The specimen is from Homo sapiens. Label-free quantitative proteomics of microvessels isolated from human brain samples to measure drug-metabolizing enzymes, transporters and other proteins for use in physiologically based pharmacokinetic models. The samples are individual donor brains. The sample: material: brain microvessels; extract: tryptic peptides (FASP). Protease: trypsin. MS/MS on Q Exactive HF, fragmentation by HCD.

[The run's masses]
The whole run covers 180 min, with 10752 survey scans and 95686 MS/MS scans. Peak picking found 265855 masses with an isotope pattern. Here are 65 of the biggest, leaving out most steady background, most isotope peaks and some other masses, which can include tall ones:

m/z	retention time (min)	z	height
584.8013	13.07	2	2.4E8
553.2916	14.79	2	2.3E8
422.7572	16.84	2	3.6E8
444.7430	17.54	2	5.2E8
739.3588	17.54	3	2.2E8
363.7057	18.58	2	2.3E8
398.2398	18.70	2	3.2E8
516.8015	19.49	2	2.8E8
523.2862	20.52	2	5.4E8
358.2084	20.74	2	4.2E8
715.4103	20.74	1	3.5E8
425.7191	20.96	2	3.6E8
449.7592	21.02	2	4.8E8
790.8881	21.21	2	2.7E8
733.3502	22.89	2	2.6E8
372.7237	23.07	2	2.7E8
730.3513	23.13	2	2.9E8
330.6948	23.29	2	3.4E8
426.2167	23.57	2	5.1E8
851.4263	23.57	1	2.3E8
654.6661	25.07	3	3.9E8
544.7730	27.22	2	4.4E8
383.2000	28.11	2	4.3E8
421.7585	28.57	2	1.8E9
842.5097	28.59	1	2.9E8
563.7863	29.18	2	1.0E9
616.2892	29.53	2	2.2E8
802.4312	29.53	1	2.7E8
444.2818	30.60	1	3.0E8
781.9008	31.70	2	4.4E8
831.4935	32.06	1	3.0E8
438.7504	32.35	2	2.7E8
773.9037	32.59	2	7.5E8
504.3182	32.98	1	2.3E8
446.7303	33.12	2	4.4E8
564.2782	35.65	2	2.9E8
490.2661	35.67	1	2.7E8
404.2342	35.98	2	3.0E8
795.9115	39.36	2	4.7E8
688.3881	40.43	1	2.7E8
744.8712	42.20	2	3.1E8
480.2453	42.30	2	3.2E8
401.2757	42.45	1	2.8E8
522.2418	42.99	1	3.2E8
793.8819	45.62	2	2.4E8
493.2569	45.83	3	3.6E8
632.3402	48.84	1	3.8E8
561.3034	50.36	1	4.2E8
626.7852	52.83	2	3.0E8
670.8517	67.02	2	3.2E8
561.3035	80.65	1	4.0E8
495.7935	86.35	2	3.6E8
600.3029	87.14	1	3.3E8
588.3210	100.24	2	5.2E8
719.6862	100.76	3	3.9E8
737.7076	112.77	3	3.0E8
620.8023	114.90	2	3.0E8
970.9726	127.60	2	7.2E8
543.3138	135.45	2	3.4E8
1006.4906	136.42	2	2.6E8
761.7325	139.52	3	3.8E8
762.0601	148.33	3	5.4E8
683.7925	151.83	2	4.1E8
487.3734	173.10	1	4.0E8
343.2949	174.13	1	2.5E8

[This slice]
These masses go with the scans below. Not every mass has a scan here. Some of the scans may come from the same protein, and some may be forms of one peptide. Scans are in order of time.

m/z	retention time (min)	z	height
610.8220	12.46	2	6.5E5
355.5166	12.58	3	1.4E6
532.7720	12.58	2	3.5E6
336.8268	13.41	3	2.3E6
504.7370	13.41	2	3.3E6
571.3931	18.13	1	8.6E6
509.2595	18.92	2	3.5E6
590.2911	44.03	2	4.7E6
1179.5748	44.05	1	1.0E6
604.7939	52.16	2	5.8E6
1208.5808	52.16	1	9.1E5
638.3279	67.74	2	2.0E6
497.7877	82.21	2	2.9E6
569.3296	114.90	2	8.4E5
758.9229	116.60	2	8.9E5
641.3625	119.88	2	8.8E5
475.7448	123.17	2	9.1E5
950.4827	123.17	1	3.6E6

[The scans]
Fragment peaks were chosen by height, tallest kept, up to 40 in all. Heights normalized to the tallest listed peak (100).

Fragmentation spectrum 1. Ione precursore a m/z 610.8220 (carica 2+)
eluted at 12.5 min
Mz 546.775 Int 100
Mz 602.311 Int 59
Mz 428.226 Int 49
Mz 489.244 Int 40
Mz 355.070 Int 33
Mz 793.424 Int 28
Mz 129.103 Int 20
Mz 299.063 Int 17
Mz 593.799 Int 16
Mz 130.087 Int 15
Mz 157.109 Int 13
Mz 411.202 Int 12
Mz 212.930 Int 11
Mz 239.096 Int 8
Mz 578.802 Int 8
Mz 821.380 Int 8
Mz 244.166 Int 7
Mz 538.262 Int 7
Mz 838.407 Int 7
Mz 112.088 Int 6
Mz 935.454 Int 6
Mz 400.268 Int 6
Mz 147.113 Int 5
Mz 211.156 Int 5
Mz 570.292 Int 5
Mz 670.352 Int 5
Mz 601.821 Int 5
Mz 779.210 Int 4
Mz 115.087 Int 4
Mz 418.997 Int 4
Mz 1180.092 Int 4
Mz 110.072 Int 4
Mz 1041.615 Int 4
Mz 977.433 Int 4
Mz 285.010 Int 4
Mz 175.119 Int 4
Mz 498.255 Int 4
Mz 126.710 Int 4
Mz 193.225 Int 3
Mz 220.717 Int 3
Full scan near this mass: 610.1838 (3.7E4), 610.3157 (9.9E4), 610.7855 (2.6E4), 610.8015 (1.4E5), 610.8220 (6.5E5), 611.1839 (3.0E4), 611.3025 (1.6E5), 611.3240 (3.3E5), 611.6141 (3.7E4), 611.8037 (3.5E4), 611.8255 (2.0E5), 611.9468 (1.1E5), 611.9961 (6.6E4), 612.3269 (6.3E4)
Putative peptide: RVGDTYERPK
Reliability: leaning
From: Fibronectin (FN1, P02751), if the peptide is right
Interpreted peaks: y1 at 147.11, y2 at 244.17, y3 at 400.27, y6 at 793.42, b4 at 428.23, b7 at 821.38, b8++ at 489.24, y1-H2O at 129.10, y1-NH3 at 130.09, b4-NH3 at 411.20, precursor-H2O++ at 601.82, precursor-NH3++ at 602.31, Imm-R-NH3 at 112.09

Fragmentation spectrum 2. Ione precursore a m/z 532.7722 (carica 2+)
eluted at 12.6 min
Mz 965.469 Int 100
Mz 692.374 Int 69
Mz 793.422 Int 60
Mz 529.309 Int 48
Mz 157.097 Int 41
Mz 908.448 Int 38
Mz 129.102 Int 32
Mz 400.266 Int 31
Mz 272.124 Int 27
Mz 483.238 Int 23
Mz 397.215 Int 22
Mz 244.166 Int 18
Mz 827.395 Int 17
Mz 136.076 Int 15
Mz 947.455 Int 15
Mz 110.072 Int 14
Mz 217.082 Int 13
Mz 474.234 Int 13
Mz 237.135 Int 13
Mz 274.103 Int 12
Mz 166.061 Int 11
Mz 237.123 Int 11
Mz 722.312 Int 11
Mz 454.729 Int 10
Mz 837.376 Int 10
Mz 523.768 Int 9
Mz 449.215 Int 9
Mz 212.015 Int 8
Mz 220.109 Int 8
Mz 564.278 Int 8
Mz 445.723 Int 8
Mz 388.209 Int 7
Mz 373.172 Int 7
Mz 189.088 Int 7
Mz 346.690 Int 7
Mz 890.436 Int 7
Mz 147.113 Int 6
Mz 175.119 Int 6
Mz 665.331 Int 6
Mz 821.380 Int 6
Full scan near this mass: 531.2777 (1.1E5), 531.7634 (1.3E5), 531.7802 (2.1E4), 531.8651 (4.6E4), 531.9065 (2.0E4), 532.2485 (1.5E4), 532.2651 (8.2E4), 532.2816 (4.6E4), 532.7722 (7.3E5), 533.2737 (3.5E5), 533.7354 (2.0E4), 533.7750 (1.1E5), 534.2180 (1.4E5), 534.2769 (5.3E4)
Putative peptide: VGDTYERPK
Reliability: confident
From: Fibronectin (FN1, P02751)
Interpreted peaks: y1 at 147.11, y2 at 244.17, y3 at 400.27, y4 at 529.31, y5 at 692.37, y5++ at 346.69, y6 at 793.42, y6++ at 397.22, y7 at 908.45, y7++ at 454.73, y8 at 965.47, y8++ at 483.24, b2 at 157.10, b3 at 272.12, b4 at 373.17, b7 at 821.38, y6-H2O++ at 388.21, y7-H2O at 890.44, y7-H2O++ at 445.72, y8-H2O at 947.46, y8-H2O++ at 474.23, a2 at 129.10, precursor-H2O++ at 523.77, int(DT-CO) at 189.09, int(DT) at 217.08, int(GDT) at 274.10, int(YER) at 449.22, Imm-Y at 136.08

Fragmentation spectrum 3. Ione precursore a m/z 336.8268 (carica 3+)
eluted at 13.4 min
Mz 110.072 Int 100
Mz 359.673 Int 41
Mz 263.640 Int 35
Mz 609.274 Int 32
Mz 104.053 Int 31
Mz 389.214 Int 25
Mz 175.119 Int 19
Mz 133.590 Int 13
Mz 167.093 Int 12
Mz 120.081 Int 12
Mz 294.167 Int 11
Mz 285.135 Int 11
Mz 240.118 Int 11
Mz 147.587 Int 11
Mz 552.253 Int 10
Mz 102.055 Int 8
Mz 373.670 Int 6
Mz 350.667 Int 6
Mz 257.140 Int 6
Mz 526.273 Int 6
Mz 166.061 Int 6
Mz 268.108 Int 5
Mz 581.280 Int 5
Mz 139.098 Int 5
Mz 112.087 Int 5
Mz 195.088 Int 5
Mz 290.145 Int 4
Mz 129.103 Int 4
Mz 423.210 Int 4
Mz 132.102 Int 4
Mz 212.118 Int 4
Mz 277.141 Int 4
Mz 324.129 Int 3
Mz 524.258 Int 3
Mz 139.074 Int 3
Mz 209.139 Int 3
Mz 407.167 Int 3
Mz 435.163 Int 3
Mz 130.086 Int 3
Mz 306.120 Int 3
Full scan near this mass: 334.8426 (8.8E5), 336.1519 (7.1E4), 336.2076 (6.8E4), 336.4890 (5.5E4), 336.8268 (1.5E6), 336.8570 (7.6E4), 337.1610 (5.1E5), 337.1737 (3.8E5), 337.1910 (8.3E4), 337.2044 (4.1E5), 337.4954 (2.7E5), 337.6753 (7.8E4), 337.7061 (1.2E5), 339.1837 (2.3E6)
Putative peptide: RHEEGHML
Reliability: confident
From: Fibronectin (FN1, P02751)
Interpreted peaks: y1 at 132.10, b2 at 294.17, b2++ at 147.59, b3 at 423.21, b4 at 552.25, b5 at 609.27, b6++ at 373.67, b2-NH3 at 277.14, b2-NH3++ at 139.07, a4 at 524.26, a5 at 581.28, int(GH-CO) at 167.09, int(GH) at 195.09, int(EGH-H2O) at 306.12, int(EGH) at 324.13, Imm-E at 102.06, Imm-M at 104.05, Imm-H at 110.07, Imm-R-NH3 at 112.09

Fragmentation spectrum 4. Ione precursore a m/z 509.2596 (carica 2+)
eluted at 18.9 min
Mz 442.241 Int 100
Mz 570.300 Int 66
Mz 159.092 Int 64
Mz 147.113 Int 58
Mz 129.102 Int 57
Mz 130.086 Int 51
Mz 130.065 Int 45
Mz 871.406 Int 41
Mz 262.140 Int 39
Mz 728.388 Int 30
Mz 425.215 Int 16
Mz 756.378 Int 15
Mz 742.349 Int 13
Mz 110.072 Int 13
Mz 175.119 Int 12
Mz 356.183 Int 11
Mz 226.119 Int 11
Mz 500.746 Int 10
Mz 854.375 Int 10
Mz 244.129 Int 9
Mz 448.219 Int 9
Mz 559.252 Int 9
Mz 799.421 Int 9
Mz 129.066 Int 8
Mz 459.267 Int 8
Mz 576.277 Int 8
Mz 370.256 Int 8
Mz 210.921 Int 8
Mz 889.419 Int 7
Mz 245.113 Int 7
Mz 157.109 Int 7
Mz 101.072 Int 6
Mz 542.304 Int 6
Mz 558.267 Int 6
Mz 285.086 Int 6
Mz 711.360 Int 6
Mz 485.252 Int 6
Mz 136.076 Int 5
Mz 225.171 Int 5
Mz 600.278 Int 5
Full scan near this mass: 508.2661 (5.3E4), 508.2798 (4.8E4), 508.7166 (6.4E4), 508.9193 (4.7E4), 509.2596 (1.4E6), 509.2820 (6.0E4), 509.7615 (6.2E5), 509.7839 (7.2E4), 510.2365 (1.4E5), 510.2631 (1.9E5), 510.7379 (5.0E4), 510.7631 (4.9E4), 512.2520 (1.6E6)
Putative peptide: RIGDQWDK
Reliability: confident
From: Fibronectin (FN1, P02751)
Interpreted peaks: y1 at 147.11, y2 at 262.14, y3 at 448.22, y4 at 576.28, b4 at 442.24, b5 at 570.30, b6 at 756.38, b7 at 871.41, y1-H2O at 129.10, y1-NH3 at 130.09, y2-H2O at 244.13, y2-NH3 at 245.11, y4-H2O at 558.27, y4-NH3 at 559.25, b4-NH3 at 425.22, b7-NH3 at 854.38, a5 at 542.30, a6 at 728.39, precursor-NH3++ at 500.75, Imm-Q at 101.07, Imm-W at 159.09

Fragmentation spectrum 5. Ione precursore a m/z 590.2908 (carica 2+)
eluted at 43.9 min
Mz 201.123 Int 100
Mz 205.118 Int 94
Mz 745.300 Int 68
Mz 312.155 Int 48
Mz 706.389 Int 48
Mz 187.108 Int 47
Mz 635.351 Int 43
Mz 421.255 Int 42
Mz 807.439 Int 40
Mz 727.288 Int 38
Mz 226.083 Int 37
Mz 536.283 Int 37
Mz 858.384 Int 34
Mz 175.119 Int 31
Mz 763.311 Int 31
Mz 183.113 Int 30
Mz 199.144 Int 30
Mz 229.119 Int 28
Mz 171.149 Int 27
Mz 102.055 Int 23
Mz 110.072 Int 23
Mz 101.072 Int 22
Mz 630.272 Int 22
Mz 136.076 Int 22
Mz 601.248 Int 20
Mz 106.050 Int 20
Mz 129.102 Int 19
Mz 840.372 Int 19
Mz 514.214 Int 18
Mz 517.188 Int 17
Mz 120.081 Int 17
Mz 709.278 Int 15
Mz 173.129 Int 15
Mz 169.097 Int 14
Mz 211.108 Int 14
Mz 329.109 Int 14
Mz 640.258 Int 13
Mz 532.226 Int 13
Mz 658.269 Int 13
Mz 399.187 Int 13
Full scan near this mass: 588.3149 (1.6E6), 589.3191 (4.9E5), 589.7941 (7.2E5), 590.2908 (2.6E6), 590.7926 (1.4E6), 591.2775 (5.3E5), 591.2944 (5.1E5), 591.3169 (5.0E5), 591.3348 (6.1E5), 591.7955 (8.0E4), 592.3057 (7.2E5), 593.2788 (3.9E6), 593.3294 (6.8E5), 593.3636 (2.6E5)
Putative peptide: EVTSDSGSIVVS
Reliability: fairly confident
From: Fibronectin (FN1, P02751)
Interpreted peaks: y1 at 106.05, y2 at 205.12, b2 at 229.12, b5 at 532.23, b8 at 763.31, y2-H2O at 187.11, b2-H2O at 211.11, b3-H2O at 312.16, b4-H2O at 399.19, b5-H2O at 514.21, b6-H2O at 601.25, b7-H2O at 658.27, b8-H2O at 745.30, b9-H2O at 858.38, a1 at 102.06, a2 at 201.12, int(VV-CO) at 171.15, int(VV) at 199.14

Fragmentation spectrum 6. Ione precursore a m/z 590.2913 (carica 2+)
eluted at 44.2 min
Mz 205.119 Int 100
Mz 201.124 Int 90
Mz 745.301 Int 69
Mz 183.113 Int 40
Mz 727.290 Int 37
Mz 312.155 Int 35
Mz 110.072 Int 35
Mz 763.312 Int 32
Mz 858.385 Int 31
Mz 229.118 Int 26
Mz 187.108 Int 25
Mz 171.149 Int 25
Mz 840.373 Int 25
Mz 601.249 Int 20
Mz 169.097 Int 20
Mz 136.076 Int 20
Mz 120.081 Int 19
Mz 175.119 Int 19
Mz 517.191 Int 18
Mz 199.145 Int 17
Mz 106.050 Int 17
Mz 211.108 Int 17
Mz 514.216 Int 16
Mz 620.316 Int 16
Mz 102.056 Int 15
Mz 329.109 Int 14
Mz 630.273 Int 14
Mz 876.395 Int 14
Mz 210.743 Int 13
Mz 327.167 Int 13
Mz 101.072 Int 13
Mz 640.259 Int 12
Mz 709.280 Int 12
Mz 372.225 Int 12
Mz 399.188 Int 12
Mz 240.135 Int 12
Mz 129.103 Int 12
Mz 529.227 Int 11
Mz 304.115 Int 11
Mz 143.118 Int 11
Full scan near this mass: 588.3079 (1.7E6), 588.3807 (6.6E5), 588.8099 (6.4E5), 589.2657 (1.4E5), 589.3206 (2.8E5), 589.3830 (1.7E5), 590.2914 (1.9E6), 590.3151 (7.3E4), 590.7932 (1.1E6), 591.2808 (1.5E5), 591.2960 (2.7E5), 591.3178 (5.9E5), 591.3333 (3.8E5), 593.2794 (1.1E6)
Same precursor as scan 5 and at about the same time. Recurring here: scan 5's b2, b8, y1 and y2.
Putative peptide: EVTSDSGSIVVS
Reliability: fairly confident
From: Fibronectin (FN1, P02751)
Interpreted peaks: y1 at 106.05, y2 at 205.12, b2 at 229.12, b8 at 763.31, b9 at 876.40, y2-H2O at 187.11, b2-H2O at 211.11, b3-H2O at 312.16, b4-H2O at 399.19, b5-H2O at 514.22, b6-H2O at 601.25, b8-H2O at 745.30, b9-H2O at 858.39, a1 at 102.06, a2 at 201.12, int(VV-CO) at 171.15, int(VV) at 199.15, int(TSD) at 304.12

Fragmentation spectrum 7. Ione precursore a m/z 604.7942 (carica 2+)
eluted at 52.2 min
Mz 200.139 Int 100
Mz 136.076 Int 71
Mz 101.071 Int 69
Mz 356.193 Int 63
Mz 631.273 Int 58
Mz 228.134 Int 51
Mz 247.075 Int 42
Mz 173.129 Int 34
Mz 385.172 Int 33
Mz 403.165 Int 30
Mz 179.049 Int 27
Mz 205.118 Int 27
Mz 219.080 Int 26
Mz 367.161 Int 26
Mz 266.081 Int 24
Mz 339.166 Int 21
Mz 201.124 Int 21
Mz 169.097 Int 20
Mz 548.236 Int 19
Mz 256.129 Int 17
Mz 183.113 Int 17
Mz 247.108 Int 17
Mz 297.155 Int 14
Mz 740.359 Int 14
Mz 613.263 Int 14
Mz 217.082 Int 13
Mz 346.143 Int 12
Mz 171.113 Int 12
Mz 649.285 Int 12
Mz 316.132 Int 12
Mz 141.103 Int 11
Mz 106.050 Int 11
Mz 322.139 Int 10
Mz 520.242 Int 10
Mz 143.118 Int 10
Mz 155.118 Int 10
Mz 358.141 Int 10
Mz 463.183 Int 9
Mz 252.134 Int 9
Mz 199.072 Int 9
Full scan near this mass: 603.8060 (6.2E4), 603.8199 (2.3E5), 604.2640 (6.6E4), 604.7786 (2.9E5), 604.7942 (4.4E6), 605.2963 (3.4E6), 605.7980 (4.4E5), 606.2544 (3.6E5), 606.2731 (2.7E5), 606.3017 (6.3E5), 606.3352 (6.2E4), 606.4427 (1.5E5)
Putative peptide: NLQPASEYTVS
Reliability: confident
From: Fibronectin (FN1, P02751)
Interpreted peaks: y1 at 106.05, y2 at 205.12, b2 at 228.13, b3 at 356.19, b7 at 740.36, b3-NH3 at 339.17, a2 at 200.14, int(PAS) at 256.13, int(QPA) at 297.16, int(PASE) at 385.17, int(PASEY) at 548.24, int(PASEYT) at 649.29, Imm-Q at 101.07, Imm-Y at 136.08

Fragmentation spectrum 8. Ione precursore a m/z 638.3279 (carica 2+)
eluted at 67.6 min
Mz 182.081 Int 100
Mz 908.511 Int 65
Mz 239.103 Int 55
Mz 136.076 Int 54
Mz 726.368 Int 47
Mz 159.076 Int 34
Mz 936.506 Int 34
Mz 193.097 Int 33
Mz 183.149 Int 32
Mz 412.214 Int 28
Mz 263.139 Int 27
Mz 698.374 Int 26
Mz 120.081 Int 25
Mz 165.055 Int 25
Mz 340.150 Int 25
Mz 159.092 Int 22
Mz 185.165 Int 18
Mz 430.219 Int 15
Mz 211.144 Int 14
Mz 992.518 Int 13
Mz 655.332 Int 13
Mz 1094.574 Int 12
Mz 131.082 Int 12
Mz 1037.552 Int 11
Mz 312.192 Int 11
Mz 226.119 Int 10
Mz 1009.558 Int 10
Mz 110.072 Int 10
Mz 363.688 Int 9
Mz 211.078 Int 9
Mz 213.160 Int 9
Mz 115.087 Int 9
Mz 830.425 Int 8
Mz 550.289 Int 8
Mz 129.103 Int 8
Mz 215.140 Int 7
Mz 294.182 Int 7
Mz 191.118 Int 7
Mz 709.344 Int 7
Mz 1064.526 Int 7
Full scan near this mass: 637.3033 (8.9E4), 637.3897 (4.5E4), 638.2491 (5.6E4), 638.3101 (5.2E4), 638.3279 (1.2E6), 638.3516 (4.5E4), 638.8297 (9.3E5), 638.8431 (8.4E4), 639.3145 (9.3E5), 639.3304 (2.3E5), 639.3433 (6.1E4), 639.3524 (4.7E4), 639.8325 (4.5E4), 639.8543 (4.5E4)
Putative peptide: WSRPQAPITGY
Reliability: confident
From: Fibronectin (FN1, P02751)
Interpreted peaks: y1 at 182.08, y2 at 239.10, y3 at 340.15, y5 at 550.29, b3 at 430.22, b5 at 655.33, b6 at 726.37, b6++ at 363.69, b7++ at 412.21, b8 at 936.51, b9 at 1037.55, b10 at 1094.57, b6-NH3 at 709.34, a6 at 698.37, a8 at 908.51, a9 at 1009.56, int(TG-CO) at 131.08, int(TG) at 159.08, int(PI-CO) at 183.15, int(PI) at 211.14, int(IT) at 215.14, int(PQ) at 226.12, int(PIT-H2O) at 294.18, int(PIT) at 312.19, Imm-Y at 136.08, Imm-W at 159.09

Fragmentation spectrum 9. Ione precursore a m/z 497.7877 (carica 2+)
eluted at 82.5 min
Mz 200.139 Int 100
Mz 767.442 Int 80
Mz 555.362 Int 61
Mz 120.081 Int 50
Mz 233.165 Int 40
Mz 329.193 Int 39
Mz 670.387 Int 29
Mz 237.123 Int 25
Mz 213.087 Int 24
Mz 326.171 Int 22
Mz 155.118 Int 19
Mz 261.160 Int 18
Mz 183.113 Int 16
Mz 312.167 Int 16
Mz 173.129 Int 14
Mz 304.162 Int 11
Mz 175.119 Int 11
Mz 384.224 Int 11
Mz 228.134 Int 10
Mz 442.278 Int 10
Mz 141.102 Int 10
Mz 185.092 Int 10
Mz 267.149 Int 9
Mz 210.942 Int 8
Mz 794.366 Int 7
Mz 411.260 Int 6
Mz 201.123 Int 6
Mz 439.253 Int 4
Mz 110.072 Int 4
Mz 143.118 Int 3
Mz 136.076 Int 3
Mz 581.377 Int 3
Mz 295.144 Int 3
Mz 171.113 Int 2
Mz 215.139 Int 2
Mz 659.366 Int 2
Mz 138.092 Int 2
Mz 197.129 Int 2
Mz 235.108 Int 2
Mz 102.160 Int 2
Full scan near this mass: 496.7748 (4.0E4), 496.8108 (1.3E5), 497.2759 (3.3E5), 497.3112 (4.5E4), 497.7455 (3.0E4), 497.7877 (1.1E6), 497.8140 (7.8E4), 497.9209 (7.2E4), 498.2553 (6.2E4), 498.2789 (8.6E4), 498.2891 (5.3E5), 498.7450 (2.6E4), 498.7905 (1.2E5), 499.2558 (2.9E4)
Putative peptide: NIPDLLPGR
Reliability: confident
From: Fibronectin (FN1, P02751)
Interpreted peaks: y1 at 175.12, y3 at 329.19, y4 at 442.28, y5 at 555.36, y6 at 670.39, y7 at 767.44, y7++ at 384.22, b2 at 228.13, y3-NH3 at 312.17, a2 at 200.14, int(PD-CO) at 185.09, int(PD) at 213.09, int(IPD) at 326.17, int(IPDL) at 439.25

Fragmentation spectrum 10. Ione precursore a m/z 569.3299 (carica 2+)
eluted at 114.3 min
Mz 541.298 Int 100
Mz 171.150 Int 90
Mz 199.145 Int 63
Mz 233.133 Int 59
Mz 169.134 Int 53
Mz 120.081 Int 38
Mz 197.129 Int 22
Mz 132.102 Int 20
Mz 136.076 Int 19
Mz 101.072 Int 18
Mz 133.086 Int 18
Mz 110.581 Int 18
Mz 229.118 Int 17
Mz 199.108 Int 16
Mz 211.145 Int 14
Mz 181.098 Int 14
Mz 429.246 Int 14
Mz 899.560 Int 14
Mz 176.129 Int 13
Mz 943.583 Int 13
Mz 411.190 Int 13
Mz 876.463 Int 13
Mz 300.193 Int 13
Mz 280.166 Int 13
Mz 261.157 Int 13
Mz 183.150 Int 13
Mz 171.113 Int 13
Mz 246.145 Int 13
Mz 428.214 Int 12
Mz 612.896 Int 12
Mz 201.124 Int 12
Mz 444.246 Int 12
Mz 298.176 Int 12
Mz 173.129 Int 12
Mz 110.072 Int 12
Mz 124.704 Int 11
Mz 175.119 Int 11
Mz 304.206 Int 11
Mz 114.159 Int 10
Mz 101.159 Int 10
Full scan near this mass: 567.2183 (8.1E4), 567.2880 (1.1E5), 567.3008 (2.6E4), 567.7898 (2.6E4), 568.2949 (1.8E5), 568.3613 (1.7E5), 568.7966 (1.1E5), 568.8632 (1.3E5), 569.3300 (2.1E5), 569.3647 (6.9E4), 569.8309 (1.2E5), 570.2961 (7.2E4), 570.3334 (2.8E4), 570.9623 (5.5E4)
Putative peptide: VVTPLSPPTNL
Reliability: confident
From: Fibronectin (FN1, P02751)
Interpreted peaks: y1 at 132.10, y2 at 246.15, y4 at 444.25, y5 at 541.30, b2 at 199.15, b3 at 300.19, y2-NH3 at 229.12, a2 at 171.15, int(VTP-H2O) at 280.17, int(VTP) at 298.18

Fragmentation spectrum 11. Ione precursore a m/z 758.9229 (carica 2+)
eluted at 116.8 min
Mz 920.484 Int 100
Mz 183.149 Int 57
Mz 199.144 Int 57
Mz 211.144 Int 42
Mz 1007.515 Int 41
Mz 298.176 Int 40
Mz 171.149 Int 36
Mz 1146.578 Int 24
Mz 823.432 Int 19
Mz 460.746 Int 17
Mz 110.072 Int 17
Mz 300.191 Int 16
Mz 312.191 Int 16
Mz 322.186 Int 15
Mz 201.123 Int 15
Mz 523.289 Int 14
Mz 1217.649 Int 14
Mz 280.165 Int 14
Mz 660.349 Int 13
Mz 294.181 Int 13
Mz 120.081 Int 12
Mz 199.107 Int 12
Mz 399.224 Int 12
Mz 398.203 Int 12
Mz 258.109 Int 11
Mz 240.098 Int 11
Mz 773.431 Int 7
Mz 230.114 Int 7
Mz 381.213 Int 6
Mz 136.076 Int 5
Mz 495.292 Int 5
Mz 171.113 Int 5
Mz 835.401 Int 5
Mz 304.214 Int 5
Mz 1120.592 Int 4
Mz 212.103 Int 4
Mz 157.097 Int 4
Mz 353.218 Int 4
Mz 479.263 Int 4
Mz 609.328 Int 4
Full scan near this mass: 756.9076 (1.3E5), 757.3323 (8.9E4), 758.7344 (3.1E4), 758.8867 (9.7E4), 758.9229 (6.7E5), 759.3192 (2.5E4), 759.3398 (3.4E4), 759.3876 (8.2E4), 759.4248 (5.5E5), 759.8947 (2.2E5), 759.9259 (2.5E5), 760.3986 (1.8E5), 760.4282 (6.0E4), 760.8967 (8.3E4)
Compared with scan 10, the neutral mass is about 379.19 Da heavier. The peaks in common include that scan's b2 and b3. Moved by the same mass: that scan's y4 to 823.43 (y7 here), y5 to 920.48 (y8 here).
Putative peptide: VVTPLSPPTNLHLE
Reliability: confident
From: Fibronectin (FN1, P02751)
Interpreted peaks: y3 at 398.20, y7 at 823.43, y8 at 920.48, y8++ at 460.75, y9 at 1007.52, y10 at 1120.59, y11 at 1217.65, y11++ at 609.33, b2 at 199.14, b3 at 300.19, a2 at 171.15, int(TP-CO) at 171.11, int(PL-CO) at 183.15, int(TP) at 199.11, int(VT) at 201.12, int(PL) at 211.14, int(VTP-H2O) at 280.17, int(TPL-H2O) at 294.18, int(VTP) at 298.18, int(TPL) at 312.19, int(TPLS) at 399.22, int(PPTNL) at 523.29, int(PPTNLH) at 660.35, Imm-H at 110.07

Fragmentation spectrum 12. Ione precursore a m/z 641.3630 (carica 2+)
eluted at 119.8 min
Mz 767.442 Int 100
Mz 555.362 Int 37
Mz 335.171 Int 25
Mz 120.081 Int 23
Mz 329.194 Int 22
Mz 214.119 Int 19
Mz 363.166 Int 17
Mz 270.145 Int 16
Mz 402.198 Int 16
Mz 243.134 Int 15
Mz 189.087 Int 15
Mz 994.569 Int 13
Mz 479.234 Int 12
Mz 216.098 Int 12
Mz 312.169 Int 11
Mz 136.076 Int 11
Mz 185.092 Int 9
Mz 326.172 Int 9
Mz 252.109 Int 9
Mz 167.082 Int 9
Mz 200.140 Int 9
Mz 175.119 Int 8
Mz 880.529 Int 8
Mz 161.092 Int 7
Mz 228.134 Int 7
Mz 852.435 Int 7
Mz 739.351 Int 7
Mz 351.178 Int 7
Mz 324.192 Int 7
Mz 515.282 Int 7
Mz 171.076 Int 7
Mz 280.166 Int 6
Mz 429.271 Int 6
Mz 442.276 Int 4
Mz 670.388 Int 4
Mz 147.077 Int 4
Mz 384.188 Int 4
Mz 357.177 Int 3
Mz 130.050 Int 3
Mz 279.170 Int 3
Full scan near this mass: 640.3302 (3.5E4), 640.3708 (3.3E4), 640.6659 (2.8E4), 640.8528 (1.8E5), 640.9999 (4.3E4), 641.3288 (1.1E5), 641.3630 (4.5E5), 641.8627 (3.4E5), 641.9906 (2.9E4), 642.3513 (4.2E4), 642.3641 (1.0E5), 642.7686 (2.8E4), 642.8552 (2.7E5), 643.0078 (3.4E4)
Against scan 9, this peptide measures about 287.15 Da heavier. Recurring here: scan 9's y1, y3, y4, y5, y6 and y7. Moved by the same mass: that scan's b2 to 515.28 (b5 here).
Putative peptide: TSVNIPDLLPGR
Reliability: confident
From: Fibronectin (FN1, P02751)
Interpreted peaks: y1 at 175.12, y3 at 329.19, y4 at 442.28, y5 at 555.36, y6 at 670.39, y7 at 767.44, y8 at 880.53, y9 at 994.57, b2 at 189.09, b4 at 402.20, b5 at 515.28, y3-NH3 at 312.17, b2-H2O at 171.08, b3-H2O at 270.15, b4-H2O at 384.19, a2 at 161.09, int(NI-CO) at 200.14, int(VN) at 214.12, int(NI) at 228.13, int(IPD) at 326.17

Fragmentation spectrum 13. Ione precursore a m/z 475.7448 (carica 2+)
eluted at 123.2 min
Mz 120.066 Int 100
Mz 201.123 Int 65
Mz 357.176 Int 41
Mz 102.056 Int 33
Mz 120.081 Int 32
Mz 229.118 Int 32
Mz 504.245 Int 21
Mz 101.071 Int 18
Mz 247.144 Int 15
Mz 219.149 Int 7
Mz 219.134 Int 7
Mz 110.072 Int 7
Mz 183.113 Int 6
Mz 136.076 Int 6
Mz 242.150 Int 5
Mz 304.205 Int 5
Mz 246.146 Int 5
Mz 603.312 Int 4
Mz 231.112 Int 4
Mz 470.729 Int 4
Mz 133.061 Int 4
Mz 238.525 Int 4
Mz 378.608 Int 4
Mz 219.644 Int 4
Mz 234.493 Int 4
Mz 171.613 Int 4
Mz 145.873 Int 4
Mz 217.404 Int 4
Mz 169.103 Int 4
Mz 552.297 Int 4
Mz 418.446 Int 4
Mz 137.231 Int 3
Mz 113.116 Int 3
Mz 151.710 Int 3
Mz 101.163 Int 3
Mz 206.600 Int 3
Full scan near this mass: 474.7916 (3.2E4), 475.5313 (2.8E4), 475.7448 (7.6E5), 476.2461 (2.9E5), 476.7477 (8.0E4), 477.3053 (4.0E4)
Putative peptide: DLQFVEVT
Reliability: confident
From: Fibronectin (FN1, P02751)
Interpreted peaks: y1 at 120.07, y2 at 219.13, b2 at 229.12, b3 at 357.18, b4 at 504.25, b5 at 603.31, y1-H2O at 102.06, a2 at 201.12, int(FV-CO) at 219.15, int(LQ) at 242.15, int(FV) at 247.14, Imm-Q at 101.07, Imm-F at 120.08

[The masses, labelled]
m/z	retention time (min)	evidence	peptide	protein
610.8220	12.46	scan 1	RVGDTYERPK (uncertain)	FN1, if the peptide is right
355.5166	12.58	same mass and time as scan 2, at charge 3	VGDTYERPK	FN1
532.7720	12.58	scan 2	VGDTYERPK	FN1
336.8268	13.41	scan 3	RHEEGHML	FN1
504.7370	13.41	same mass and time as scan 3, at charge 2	RHEEGHML	FN1
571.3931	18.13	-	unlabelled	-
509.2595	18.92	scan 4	RIGDQWDK	FN1
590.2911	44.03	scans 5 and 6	EVTSDSGSIVVS	FN1
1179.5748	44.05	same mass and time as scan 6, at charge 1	EVTSDSGSIVVS	FN1
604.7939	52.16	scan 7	NLQPASEYTVS	FN1
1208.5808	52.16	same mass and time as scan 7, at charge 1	NLQPASEYTVS	FN1
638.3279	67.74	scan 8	WSRPQAPITGY	FN1
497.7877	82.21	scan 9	NIPDLLPGR	FN1
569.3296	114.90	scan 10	VVTPLSPPTNL	FN1
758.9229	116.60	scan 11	VVTPLSPPTNLHLE	FN1
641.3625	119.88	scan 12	TSVNIPDLLPGR	FN1
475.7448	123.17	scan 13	DLQFVEVT	FN1
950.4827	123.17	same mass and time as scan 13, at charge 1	DLQFVEVT	FN1

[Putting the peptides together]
- Scans 2, 3, 4, 5, 6, 7, 8, 9, 10, 11, 12 and 13: 11 peptides of Fibronectin (FN1, P02751). These scans cover residues 108-116, 479-486, 534-541, 773-784, 831-841, 912-919, 1055-1065, 1130-1141 and 1170-1183 of its 2477 residues. Scan 1 may belong here too.